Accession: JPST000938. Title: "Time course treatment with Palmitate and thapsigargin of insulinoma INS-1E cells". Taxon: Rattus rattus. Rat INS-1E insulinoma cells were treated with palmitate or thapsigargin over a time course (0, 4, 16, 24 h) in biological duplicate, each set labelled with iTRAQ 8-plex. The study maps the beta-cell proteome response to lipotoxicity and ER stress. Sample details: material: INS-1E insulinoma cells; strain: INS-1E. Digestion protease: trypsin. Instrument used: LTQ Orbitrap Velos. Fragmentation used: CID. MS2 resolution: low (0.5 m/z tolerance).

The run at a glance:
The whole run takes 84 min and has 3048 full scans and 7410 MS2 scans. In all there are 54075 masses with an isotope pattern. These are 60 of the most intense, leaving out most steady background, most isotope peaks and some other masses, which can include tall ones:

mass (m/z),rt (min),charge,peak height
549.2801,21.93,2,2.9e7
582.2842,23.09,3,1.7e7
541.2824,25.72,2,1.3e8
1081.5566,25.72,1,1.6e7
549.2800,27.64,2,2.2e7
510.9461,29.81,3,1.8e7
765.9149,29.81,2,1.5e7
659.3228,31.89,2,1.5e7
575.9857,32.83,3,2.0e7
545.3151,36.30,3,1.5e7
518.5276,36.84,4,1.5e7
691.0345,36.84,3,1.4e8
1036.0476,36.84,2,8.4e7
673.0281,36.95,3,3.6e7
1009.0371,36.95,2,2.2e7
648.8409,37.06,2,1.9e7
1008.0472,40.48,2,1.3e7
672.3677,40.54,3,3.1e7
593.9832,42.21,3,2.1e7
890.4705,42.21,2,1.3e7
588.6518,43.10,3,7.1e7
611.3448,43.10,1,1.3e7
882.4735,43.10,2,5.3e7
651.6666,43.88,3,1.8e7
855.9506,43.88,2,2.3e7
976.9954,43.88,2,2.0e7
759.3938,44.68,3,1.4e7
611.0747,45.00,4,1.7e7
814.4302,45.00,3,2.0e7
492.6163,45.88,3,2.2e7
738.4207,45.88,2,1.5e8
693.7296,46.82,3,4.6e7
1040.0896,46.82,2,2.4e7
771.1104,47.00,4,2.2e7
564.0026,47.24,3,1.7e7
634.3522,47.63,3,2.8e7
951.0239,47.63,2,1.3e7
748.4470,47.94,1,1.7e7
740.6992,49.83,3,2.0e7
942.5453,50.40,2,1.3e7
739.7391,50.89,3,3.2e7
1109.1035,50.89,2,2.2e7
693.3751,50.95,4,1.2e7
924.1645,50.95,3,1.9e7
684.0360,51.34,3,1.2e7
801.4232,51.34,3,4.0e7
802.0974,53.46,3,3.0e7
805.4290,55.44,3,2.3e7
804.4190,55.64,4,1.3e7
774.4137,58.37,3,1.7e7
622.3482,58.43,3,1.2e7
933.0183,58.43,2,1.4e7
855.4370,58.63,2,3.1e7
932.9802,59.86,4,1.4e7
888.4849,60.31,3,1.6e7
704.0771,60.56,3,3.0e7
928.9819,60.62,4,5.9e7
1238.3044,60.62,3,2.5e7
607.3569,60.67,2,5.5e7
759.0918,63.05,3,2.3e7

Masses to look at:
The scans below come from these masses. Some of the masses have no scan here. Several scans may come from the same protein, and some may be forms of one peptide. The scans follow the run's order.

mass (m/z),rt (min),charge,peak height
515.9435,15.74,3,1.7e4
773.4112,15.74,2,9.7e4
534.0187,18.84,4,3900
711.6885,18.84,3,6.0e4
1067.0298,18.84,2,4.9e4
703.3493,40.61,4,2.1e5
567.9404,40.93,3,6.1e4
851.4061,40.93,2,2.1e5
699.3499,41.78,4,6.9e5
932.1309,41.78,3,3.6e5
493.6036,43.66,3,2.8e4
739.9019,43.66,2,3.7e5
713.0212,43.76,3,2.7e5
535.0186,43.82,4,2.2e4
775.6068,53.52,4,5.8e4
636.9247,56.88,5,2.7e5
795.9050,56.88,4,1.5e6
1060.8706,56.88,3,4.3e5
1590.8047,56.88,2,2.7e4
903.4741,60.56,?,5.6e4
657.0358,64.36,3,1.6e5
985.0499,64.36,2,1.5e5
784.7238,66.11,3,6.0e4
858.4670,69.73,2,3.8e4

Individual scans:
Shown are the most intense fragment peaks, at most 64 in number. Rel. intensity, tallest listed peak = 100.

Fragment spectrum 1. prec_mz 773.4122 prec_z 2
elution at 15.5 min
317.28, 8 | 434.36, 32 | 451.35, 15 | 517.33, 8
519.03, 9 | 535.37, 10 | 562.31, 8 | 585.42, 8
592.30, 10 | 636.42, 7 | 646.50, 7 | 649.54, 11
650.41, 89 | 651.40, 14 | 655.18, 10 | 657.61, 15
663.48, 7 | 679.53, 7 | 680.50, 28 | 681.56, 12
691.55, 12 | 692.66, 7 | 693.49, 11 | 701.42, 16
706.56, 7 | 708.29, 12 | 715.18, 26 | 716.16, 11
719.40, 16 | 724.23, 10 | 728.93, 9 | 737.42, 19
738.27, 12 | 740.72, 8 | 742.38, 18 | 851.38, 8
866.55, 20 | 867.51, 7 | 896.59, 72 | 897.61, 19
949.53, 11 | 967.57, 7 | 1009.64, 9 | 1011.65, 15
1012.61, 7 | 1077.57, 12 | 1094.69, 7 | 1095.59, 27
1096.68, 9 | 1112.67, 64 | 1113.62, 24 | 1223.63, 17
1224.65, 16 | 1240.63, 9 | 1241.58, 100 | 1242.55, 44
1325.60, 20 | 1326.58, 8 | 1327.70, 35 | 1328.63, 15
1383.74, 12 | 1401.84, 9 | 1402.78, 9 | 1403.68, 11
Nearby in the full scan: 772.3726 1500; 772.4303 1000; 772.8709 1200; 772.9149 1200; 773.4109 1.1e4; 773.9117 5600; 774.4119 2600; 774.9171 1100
Candidate: [iTRAQ8plex]-ETDSETQK[iTRAQ8plex]
ID confidence: near certain
Annotated peaks: 451.35 -> y1, 680.50 -> y3, 896.59 -> y5, 1011.65 -> y6, 1112.67 -> y7, 434.36 -> b1, 535.37 -> b2, 650.41 -> b3, 737.42 -> b4, 866.55 -> b5, 967.57 -> b6, 1095.59 -> b7, 562.31 -> y2-NH3, 663.48 -> y3-NH3, 1094.69 -> y7-H2O, 517.33 -> b2-H2O, 719.40 -> b4-H2O, 949.53 -> b6-H2O, 1077.57 -> b7-H2O, 651.40 -> b3 iso1, 681.56 -> y3 iso1, 738.27 -> b4 iso1, 867.51 -> b5 iso1, 897.61 -> y5 iso1, 1012.61 -> y6 iso1, 1096.68 -> b7 iso1, 1113.62 -> y7 iso1

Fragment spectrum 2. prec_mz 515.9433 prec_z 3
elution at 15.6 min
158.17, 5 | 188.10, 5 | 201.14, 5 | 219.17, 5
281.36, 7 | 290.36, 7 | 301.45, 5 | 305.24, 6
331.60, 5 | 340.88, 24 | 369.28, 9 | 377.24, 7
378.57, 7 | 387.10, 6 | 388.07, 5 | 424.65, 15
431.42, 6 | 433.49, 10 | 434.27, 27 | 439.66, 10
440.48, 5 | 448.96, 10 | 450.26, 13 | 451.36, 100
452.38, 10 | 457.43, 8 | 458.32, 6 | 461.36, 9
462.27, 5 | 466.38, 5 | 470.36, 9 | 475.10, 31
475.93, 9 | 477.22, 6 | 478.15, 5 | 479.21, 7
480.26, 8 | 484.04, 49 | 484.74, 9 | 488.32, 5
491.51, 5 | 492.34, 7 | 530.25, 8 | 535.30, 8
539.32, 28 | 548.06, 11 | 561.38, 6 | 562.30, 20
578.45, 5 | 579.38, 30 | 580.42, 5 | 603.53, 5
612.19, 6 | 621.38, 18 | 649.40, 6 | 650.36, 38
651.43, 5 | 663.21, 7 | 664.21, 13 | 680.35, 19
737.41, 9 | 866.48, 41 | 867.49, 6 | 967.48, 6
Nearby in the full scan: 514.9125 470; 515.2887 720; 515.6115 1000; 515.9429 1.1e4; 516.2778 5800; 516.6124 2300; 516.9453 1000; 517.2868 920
Same neutral mass as scan 1, at another charge and at about the same time. Recurring here: scan 1's b2, b3, b4, b5, b6, y1 and y3.
Candidate: [iTRAQ8plex]-ETDSETQK[iTRAQ8plex]
ID confidence: near certain
Annotated peaks: 451.36 -> y1, 579.38 -> y2, 290.36 -> y2++, 680.35 -> y3, 340.88 -> y3++, 448.96 -> y5++, 535.30 -> b2, 650.36 -> b3, 737.41 -> b4, 369.28 -> b4++, 866.48 -> b5, 967.48 -> b6, 484.04 -> b6++, 561.38 -> y2-H2O, 562.30 -> y2-NH3, 424.65 -> b5-H2O++, 475.10 -> b6-H2O++, 539.32 -> b7-H2O++, 548.06 -> y7-H2O++ or b7++, 452.38 -> y1 iso1, 580.42 -> y2 iso1, 651.43 -> b3 iso1, 867.49 -> b5 iso1

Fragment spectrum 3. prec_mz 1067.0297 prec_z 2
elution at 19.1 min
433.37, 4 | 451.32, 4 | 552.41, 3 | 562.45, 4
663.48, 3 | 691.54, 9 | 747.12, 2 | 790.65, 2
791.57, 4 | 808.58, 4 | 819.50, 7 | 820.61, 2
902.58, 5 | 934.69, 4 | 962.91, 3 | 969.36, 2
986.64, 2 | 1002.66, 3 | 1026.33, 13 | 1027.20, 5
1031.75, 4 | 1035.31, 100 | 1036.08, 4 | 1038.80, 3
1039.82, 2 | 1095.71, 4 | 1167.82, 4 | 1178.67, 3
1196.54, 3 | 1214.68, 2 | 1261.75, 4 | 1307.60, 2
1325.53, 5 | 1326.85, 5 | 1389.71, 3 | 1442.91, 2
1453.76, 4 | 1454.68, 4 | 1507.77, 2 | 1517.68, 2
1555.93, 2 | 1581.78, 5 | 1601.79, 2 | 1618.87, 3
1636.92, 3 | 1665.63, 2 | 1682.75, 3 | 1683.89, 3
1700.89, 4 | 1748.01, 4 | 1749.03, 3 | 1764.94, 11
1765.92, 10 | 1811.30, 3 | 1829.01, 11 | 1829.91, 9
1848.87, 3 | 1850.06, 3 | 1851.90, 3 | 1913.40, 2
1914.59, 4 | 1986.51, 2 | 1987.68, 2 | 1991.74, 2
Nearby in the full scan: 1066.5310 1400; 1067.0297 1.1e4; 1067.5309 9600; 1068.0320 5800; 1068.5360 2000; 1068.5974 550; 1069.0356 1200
Candidate: [iTRAQ8plex]-QEEQM[Oxidation]ETEQQTK[iTRAQ8plex]
ID confidence: near certain
Annotated peaks: 451.32 -> y1, 552.41 -> y2, 808.58 -> y4, 1038.80 -> y6, 1167.82 -> y7, 1442.91 -> y9, 1700.89 -> y11, 562.45 -> b2, 691.54 -> b3, 819.50 -> b4, 1095.71 -> b6, 1196.54 -> b7, 1325.53 -> b8, 1453.76 -> b9, 1581.78 -> b10, 1682.75 -> b11, 790.65 -> y4-H2O, 1683.89 -> y11-NH3, 1178.67 -> b7-H2O, 1307.60 -> b8-H2O, 820.61 -> b4 iso1, 1039.82 -> y6 iso1, 1454.68 -> b9 iso1

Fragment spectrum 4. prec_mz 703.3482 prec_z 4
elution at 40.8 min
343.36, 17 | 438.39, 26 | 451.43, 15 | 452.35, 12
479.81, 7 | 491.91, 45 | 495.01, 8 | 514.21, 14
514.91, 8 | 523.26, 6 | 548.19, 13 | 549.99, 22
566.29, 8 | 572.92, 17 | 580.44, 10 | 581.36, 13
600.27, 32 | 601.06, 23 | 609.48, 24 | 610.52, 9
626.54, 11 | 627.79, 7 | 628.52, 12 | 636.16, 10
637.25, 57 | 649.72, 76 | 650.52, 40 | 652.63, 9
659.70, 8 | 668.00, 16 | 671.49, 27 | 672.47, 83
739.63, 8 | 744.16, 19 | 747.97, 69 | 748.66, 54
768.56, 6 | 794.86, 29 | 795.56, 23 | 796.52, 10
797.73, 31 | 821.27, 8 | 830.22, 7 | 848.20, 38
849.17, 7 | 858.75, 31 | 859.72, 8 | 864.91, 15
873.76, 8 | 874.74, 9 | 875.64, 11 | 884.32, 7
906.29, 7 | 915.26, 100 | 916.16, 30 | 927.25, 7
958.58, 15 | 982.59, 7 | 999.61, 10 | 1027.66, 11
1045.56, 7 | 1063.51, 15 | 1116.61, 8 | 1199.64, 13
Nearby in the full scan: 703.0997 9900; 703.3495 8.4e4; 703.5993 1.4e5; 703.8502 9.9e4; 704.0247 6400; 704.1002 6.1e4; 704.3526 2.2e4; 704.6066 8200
Candidate: [iTRAQ8plex]-M[Oxidation]EVDYSATVDQRLP[Oxidation]EC[Carbamidomethyl]EK[iTRAQ8plex]
ID confidence: likely
Annotated peaks: 451.43 -> y1, 580.44 -> y2, 982.59 -> y5, 491.91 -> y5++, 626.54 -> y7++, 747.97 -> y9++, 797.73 -> y10++, 848.20 -> y11++, 927.25 -> y13++, 744.16 -> y16+++, 581.36 -> b2, 795.56 -> b4, 958.58 -> b5, 479.81 -> b5++, 1045.56 -> b6, 523.26 -> b6++, 1116.61 -> b7, 858.75 -> b12++, 915.26 -> b13++, 999.61 -> y14-H2O++, 1199.64 -> b8-H2O, 649.72 -> b9-H2O++, 796.52 -> b4 iso1

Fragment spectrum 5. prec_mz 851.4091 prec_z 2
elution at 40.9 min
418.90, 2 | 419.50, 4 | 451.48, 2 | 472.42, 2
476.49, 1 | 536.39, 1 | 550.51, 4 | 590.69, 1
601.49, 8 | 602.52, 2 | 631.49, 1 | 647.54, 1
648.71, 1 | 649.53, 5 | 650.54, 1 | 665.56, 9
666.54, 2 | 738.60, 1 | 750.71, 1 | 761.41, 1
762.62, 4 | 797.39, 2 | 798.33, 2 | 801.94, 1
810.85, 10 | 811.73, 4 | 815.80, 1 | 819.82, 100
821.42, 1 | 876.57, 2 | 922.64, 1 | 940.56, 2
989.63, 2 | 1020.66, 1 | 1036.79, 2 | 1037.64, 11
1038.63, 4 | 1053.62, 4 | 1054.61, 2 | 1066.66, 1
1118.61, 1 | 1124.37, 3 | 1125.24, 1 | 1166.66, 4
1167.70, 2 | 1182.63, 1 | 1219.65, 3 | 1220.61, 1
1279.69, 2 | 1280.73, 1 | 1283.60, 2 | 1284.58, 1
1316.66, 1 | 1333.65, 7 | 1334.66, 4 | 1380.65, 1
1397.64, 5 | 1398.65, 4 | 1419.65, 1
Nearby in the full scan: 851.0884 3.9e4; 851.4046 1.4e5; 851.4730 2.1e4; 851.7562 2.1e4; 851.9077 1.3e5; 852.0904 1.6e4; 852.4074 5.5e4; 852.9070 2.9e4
Candidate: [iTRAQ8plex]-NTEIC[Carbamidomethyl]DELM[Oxidation]TR
ID confidence: near certain
Annotated peaks: 665.56 -> y5, 940.56 -> y7, 1053.62 -> y8, 1283.60 -> y10, 419.50 -> b1, 649.53 -> b3, 762.62 -> b4, 1037.64 -> b6, 1166.66 -> b7, 650.54 -> b3 iso1, 666.54 -> y5 iso1, 1038.63 -> b6 iso1, 1054.61 -> y8 iso1, 1167.70 -> b7 iso1, 1284.58 -> y10 iso1

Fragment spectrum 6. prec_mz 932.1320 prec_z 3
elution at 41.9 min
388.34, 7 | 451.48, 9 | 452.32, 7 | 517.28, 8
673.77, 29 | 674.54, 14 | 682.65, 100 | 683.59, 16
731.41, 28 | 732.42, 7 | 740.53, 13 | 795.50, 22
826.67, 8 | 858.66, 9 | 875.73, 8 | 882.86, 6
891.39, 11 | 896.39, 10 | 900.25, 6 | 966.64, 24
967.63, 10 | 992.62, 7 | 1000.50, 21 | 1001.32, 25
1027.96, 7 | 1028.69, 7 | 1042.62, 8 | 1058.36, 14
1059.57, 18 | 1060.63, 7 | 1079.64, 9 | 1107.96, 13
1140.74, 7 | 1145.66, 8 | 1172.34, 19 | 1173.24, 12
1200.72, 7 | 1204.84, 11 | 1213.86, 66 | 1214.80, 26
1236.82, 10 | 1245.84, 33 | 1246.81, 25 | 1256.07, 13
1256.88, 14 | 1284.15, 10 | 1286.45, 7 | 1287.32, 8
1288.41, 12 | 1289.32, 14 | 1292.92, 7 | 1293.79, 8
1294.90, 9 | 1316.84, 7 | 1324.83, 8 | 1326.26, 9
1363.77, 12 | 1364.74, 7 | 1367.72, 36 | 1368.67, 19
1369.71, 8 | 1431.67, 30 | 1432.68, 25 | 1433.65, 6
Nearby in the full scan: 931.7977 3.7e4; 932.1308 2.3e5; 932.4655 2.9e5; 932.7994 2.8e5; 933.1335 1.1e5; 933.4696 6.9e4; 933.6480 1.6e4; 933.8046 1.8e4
Candidate: [iTRAQ8plex]-M[Oxidation]EVDYSATVDQRLPEC[Carbamidomethyl]EK[iTRAQ8plex]
ID confidence: near certain
Annotated peaks: 451.48 -> y1, 740.53 -> y3, 966.64 -> y5, 1079.64 -> y6, 1363.77 -> y8, 682.65 -> y8++, 875.73 -> y12++, 1000.50 -> y14++, 1058.36 -> y15++, 1172.34 -> y17++, 795.50 -> b4, 1316.84 -> b9, 1431.67 -> b10, 858.66 -> b12++, 1027.96 -> b15++, 1107.96 -> y16++ or b16++, 967.63 -> y5 iso1, 1364.74 -> y8 iso1, 1432.68 -> b10 iso1

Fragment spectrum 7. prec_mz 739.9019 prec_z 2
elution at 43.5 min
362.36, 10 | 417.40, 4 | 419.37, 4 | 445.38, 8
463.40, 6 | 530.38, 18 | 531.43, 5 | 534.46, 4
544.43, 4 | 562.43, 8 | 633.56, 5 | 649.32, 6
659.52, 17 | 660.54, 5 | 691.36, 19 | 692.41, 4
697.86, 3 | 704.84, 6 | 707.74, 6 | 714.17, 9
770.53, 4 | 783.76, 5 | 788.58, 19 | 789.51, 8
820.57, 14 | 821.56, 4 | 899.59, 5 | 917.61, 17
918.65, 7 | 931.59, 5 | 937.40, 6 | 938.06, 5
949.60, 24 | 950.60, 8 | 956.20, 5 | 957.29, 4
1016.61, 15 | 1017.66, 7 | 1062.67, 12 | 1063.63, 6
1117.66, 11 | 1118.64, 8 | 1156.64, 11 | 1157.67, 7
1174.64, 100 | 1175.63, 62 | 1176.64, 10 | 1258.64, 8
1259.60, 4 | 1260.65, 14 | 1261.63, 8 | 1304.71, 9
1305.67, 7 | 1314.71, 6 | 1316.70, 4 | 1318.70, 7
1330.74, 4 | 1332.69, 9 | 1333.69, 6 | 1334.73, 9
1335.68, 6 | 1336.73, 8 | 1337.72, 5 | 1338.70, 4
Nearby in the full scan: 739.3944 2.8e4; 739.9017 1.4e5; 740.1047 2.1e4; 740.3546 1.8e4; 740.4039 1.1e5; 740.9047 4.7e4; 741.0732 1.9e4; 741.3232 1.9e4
Candidate: [iTRAQ8plex]-GTVEEEIIER
ID confidence: near certain
Annotated peaks: 417.40 -> y3, 530.38 -> y4, 659.52 -> y5, 788.58 -> y6, 917.61 -> y7, 1016.61 -> y8, 1117.66 -> y9, 362.36 -> b1, 463.40 -> b2, 562.43 -> b3, 691.36 -> b4, 820.57 -> b5, 949.60 -> b6, 1062.67 -> b7, 1304.71 -> b9, 770.53 -> y6-H2O, 899.59 -> y7-H2O, 445.38 -> b2-H2O, 544.43 -> b3-H2O, 931.59 -> b6-H2O, 534.46 -> a3, 531.43 -> y4 iso1, 660.54 -> y5 iso1, 692.41 -> b4 iso1, 789.51 -> y6 iso1, 821.56 -> b5 iso1, 918.65 -> y7 iso1, 950.60 -> b6 iso1, 1017.66 -> y8 iso1, 1063.63 -> b7 iso1, 1118.64 -> y9 iso1, 1305.67 -> b9 iso1

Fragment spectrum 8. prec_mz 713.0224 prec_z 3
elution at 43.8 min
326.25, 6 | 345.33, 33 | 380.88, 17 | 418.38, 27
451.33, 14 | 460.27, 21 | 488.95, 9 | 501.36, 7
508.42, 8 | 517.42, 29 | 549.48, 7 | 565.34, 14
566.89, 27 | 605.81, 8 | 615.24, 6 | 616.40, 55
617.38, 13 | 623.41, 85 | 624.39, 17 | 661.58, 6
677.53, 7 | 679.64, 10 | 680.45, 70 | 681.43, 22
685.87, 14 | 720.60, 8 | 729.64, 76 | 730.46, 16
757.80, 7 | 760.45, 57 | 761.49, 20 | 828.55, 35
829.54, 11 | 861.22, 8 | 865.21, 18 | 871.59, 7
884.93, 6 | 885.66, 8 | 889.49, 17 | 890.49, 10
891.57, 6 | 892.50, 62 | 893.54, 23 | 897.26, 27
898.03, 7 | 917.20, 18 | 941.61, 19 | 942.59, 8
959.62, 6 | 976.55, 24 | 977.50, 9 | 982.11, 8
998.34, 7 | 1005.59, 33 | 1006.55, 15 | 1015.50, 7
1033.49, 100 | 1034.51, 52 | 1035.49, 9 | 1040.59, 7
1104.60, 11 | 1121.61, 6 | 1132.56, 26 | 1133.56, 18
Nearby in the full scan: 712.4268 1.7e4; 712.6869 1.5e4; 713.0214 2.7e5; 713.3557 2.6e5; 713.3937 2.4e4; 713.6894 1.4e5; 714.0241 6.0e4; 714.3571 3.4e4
Candidate: [iTRAQ8plex]-IM[Oxidation]DPN[Deamidated]IVGSEHYDVAR
ID confidence: very likely
Annotated peaks: 345.33 -> y3, 460.27 -> y4, 623.41 -> y5, 760.45 -> y6, 380.88 -> y6++, 889.49 -> y7, 976.55 -> y8, 488.95 -> y8++, 1033.49 -> y9, 517.42 -> y9++, 1132.56 -> y10, 566.89 -> y10++, 729.64 -> y13++, 418.38 -> b1, 565.34 -> b2, 680.45 -> b3, 892.50 -> b5, 1005.59 -> b6, 1104.60 -> b7, 897.26 -> b13++, 982.11 -> b15++, 1015.50 -> y9-H2O, 508.42 -> y9-H2O++, 720.60 -> y13-H2O++, 624.39 -> y5 iso1, 681.43 -> b3 iso1, 761.49 -> y6 iso1, 890.49 -> y7 iso1, 893.54 -> b5 iso1, 977.50 -> y8 iso1, 1006.55 -> b6 iso1, 1034.51 -> y9 iso1, 1133.56 -> y10 iso1

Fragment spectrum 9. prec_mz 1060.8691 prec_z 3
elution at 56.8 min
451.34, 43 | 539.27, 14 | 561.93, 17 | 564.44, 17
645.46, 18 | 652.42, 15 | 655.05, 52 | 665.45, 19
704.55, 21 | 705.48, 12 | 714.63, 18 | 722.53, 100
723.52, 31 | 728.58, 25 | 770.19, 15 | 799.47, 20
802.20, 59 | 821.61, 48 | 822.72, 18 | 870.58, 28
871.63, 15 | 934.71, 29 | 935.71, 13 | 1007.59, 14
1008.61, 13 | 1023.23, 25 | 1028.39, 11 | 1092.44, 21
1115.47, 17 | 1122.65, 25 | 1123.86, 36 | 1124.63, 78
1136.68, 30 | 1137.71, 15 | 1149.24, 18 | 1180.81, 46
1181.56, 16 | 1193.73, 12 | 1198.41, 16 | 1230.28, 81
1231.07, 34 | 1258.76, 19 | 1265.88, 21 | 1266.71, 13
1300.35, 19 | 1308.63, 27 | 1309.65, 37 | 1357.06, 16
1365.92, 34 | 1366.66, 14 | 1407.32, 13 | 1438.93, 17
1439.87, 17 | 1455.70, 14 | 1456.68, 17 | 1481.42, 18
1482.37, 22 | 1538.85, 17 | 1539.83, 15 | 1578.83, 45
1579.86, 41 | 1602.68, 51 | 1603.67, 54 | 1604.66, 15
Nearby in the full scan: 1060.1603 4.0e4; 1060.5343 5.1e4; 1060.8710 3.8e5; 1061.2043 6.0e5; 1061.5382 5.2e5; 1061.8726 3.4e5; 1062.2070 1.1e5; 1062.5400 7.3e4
Candidate: [iTRAQ8plex]-AYLFAHDADFM[Oxidation]PSEESDLVGTLK[iTRAQ8plex]
ID confidence: near certain
Annotated peaks: 451.34 -> y1, 564.44 -> y2, 665.45 -> y3, 722.53 -> y4, 821.61 -> y5, 934.71 -> y6, 1136.68 -> y8, 1265.88 -> y9, 1578.83 -> y12, 539.27 -> b2, 652.42 -> b3, 799.47 -> b4, 870.58 -> b5, 1007.59 -> b6, 1122.65 -> b7, 561.93 -> b7++, 1193.73 -> b8, 1308.63 -> b9, 655.05 -> b9++, 1455.70 -> b10, 728.58 -> b10++, 1602.68 -> b11, 802.20 -> b11++, 1023.23 -> b15++, 1123.86 -> b17++, 1180.81 -> b18++, 1230.28 -> b19++, 1258.76 -> b20++, 1365.92 -> b22++, 704.55 -> y4-H2O, 1300.35 -> b21-H2O++, 723.52 -> y4 iso1, 822.72 -> y5 iso1, 871.63 -> b5 iso1, 935.71 -> y6 iso1, 1137.71 -> y8 iso1, 1266.71 -> y9 iso1, 1579.86 -> y12 iso1, 1603.67 -> b11 iso1

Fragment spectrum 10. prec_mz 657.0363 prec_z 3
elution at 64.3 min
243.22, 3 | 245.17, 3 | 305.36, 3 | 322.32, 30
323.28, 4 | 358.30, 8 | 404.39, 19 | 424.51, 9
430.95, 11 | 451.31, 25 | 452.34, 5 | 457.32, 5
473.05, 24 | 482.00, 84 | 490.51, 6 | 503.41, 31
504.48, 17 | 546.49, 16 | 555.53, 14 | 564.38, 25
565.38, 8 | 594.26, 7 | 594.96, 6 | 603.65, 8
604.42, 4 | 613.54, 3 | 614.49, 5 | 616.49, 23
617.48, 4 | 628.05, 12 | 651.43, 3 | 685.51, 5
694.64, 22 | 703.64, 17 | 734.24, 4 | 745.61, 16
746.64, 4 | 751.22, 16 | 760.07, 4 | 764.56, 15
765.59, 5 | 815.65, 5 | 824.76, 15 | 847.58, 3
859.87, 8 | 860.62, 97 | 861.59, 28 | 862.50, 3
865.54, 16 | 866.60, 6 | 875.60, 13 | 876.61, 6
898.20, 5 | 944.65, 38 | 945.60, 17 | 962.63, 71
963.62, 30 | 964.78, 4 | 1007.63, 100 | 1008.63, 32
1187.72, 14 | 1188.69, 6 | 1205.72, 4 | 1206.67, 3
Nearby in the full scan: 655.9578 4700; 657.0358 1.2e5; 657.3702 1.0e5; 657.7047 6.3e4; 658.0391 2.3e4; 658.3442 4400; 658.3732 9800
Candidate: [iTRAQ8plex]-VVLEDFPTISLEFR
ID confidence: near certain
Annotated peaks: 322.32 -> y2, 451.31 -> y3, 564.38 -> y4, 651.43 -> y5, 764.56 -> y6, 865.54 -> y7, 962.63 -> y8, 482.00 -> y8++, 555.53 -> y9++, 734.24 -> y12++, 404.39 -> b1, 503.41 -> b2, 616.49 -> b3, 745.61 -> b4, 860.62 -> b5, 430.95 -> b5++, 1007.63 -> b6, 1205.72 -> b8, 603.65 -> b8++, 703.64 -> b10++, 760.07 -> b11++, 824.76 -> b12++, 898.20 -> b13++, 847.58 -> y7-H2O, 424.51 -> y7-H2O++, 473.05 -> y8-H2O++, 1187.72 -> b8-H2O, 694.64 -> b10-H2O++, 751.22 -> b11-H2O++, 815.65 -> b12-H2O++, 546.49 -> y9-H2O++ or y4-H2O, 452.34 -> y3 iso1, 565.38 -> y4 iso1, 617.48 -> b3 iso1, 746.64 -> b4 iso1, 765.59 -> y6 iso1, 861.59 -> b5 iso1, 866.60 -> y7 iso1, 963.62 -> y8 iso1, 1008.63 -> b6 iso1, 1188.69 -> b8-H2O iso1

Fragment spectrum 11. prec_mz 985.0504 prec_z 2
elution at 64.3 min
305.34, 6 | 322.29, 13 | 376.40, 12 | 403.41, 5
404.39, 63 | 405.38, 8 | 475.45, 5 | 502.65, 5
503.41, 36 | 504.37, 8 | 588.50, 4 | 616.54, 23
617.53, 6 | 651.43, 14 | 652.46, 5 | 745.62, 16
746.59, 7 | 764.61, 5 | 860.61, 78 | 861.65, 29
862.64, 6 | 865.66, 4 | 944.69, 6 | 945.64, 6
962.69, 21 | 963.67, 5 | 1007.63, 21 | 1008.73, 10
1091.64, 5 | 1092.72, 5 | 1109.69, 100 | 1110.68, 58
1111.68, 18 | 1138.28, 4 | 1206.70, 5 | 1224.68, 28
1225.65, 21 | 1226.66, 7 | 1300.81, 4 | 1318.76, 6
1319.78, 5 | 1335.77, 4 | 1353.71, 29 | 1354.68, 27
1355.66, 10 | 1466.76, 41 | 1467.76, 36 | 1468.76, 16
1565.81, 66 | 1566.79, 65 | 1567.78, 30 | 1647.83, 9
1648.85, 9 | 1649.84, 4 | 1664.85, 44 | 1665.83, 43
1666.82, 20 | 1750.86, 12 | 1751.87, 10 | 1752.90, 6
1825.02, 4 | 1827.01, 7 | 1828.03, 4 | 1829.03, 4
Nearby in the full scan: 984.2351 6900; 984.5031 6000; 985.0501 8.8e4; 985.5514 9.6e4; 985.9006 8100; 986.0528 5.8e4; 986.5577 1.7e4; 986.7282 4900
Same neutral mass as scan 10, at another charge and at about the same time. Recurring here: that scan's b4, b5, b6, y2, y5, y6, y7 and y8.
Candidate: [iTRAQ8plex]-VVLEDFPTISLEFR
ID confidence: near certain
Annotated peaks: 322.29 -> y2, 651.43 -> y5, 764.61 -> y6, 865.66 -> y7, 962.69 -> y8, 1109.69 -> y9, 1224.68 -> y10, 1353.71 -> y11, 1466.76 -> y12, 1565.81 -> y13, 404.39 -> b1, 503.41 -> b2, 616.54 -> b3, 745.62 -> b4, 860.61 -> b5, 1007.63 -> b6, 1318.76 -> b9, 305.34 -> y2-NH3, 944.69 -> y8-H2O, 945.64 -> y8-NH3, 1091.64 -> y9-H2O, 1206.70 -> y10-H2O, 1335.77 -> y11-H2O, 1300.81 -> b9-H2O, 376.40 -> a1, 475.45 -> a2, 588.50 -> a3, 405.38 -> b1 iso1, 504.37 -> b2 iso1, 617.53 -> b3 iso1, 652.46 -> y5 iso1, 861.65 -> b5 iso1, 963.67 -> y8 iso1, 1008.73 -> b6 iso1, 1110.68 -> y9 iso1, 1225.65 -> y10 iso1, 1319.78 -> b9 iso1, 1354.68 -> y11 iso1, 1467.76 -> y12 iso1, 1566.79 -> y13 iso1

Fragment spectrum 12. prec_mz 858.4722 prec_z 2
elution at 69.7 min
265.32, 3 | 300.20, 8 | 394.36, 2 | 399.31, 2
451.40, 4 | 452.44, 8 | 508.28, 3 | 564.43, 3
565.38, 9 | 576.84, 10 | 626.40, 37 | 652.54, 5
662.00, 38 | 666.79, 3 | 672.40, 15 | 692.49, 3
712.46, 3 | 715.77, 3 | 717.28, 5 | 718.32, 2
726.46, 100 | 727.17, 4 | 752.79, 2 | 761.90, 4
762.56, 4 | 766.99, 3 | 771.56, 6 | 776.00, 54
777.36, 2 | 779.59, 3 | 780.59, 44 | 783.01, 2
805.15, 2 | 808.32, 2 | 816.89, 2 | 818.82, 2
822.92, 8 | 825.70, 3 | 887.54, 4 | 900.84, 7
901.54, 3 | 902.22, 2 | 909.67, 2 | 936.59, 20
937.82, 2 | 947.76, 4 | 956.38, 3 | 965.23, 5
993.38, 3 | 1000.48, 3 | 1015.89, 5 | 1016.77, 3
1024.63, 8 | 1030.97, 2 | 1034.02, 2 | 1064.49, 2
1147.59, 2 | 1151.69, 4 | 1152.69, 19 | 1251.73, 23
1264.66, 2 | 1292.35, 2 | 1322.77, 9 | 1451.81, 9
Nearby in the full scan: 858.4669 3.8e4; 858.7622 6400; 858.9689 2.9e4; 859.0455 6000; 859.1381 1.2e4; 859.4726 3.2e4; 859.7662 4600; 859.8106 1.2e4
Candidate: [iTRAQ8plex]-FLSQPFQVAEVF
ID confidence: very likely
Annotated peaks: 265.32 -> y2, 394.36 -> y3, 564.43 -> y5, 692.49 -> y6, 936.59 -> y8, 1151.69 -> y10, 1264.66 -> y11, 452.44 -> b1, 565.38 -> b2, 652.54 -> b3, 780.59 -> b4, 1024.63 -> b6, 1152.69 -> b7, 1251.73 -> b8, 1322.77 -> b9, 1451.81 -> b10, 762.56 -> b4-H2O

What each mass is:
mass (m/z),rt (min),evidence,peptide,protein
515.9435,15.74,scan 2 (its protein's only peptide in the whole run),[iTRAQ8plex]-ETDSETQK[iTRAQ8plex],Erbin (rests on one peptide)
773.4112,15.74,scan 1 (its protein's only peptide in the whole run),[iTRAQ8plex]-ETDSETQK[iTRAQ8plex],Erbin (rests on one peptide)
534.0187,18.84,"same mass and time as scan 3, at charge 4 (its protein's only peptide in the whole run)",[iTRAQ8plex]-QEEQM[Oxidation]ETEQQTK[iTRAQ8plex],Psip1 (rests on one peptide)
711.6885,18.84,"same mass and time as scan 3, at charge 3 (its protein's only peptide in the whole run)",[iTRAQ8plex]-QEEQM[Oxidation]ETEQQTK[iTRAQ8plex],Psip1 (rests on one peptide)
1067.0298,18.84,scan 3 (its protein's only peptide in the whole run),[iTRAQ8plex]-QEEQM[Oxidation]ETEQQTK[iTRAQ8plex],Psip1 (rests on one peptide)
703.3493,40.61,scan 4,[iTRAQ8plex]-M[Oxidation]EVDYSATVDQRLP[Oxidation]EC[Carbamidomethyl]EK[iTRAQ8plex] (uncertain),"Psmd12, if the peptide is right"
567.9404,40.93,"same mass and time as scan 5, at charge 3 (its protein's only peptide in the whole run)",[iTRAQ8plex]-NTEIC[Carbamidomethyl]DELM[Oxidation]TR,Alas1 (rests on one peptide)
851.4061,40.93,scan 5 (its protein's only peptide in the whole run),[iTRAQ8plex]-NTEIC[Carbamidomethyl]DELM[Oxidation]TR,Alas1 (rests on one peptide)
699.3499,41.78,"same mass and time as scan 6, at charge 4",[iTRAQ8plex]-M[Oxidation]EVDYSATVDQRLPEC[Carbamidomethyl]EK[iTRAQ8plex],Psmd12
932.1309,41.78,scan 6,[iTRAQ8plex]-M[Oxidation]EVDYSATVDQRLPEC[Carbamidomethyl]EK[iTRAQ8plex],Psmd12
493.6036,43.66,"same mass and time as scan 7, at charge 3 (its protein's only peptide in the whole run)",[iTRAQ8plex]-GTVEEEIIER,Chd2 (rests on one peptide)
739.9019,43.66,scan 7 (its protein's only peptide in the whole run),[iTRAQ8plex]-GTVEEEIIER,Chd2 (rests on one peptide)
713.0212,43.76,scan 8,[iTRAQ8plex]-IM[Oxidation]DPN[Deamidated]IVGSEHYDVAR,Atp5f1b
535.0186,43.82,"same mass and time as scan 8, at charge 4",[iTRAQ8plex]-IM[Oxidation]DPN[Deamidated]IVGSEHYDVAR,Atp5f1b
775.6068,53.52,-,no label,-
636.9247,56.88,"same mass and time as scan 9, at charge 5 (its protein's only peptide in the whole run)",[iTRAQ8plex]-AYLFAHDADFM[Oxidation]PSEESDLVGTLK[iTRAQ8plex],Tsr1 (rests on one peptide)
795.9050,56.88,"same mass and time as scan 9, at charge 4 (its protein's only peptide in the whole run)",[iTRAQ8plex]-AYLFAHDADFM[Oxidation]PSEESDLVGTLK[iTRAQ8plex],Tsr1 (rests on one peptide)
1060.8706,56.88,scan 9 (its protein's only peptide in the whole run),[iTRAQ8plex]-AYLFAHDADFM[Oxidation]PSEESDLVGTLK[iTRAQ8plex],Tsr1 (rests on one peptide)
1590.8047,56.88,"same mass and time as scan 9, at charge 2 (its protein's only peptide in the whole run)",[iTRAQ8plex]-AYLFAHDADFM[Oxidation]PSEESDLVGTLK[iTRAQ8plex],Tsr1 (rests on one peptide)
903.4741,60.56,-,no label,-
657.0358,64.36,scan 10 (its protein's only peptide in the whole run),[iTRAQ8plex]-VVLEDFPTISLEFR,Fdft1 (rests on one peptide)
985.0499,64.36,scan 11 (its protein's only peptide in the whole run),[iTRAQ8plex]-VVLEDFPTISLEFR,Fdft1 (rests on one peptide)
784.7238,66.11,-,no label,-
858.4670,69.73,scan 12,[iTRAQ8plex]-FLSQPFQVAEVF,Atp5f1b

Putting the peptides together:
- Scans 8 and 12: 2 peptides of ATP synthase F(1) complex catalytic subunit beta, mitochondrial (Atp5f1b, P10719, Rattus norvegicus). These scans cover residues 407-422 and 463-474 of its 529 residues.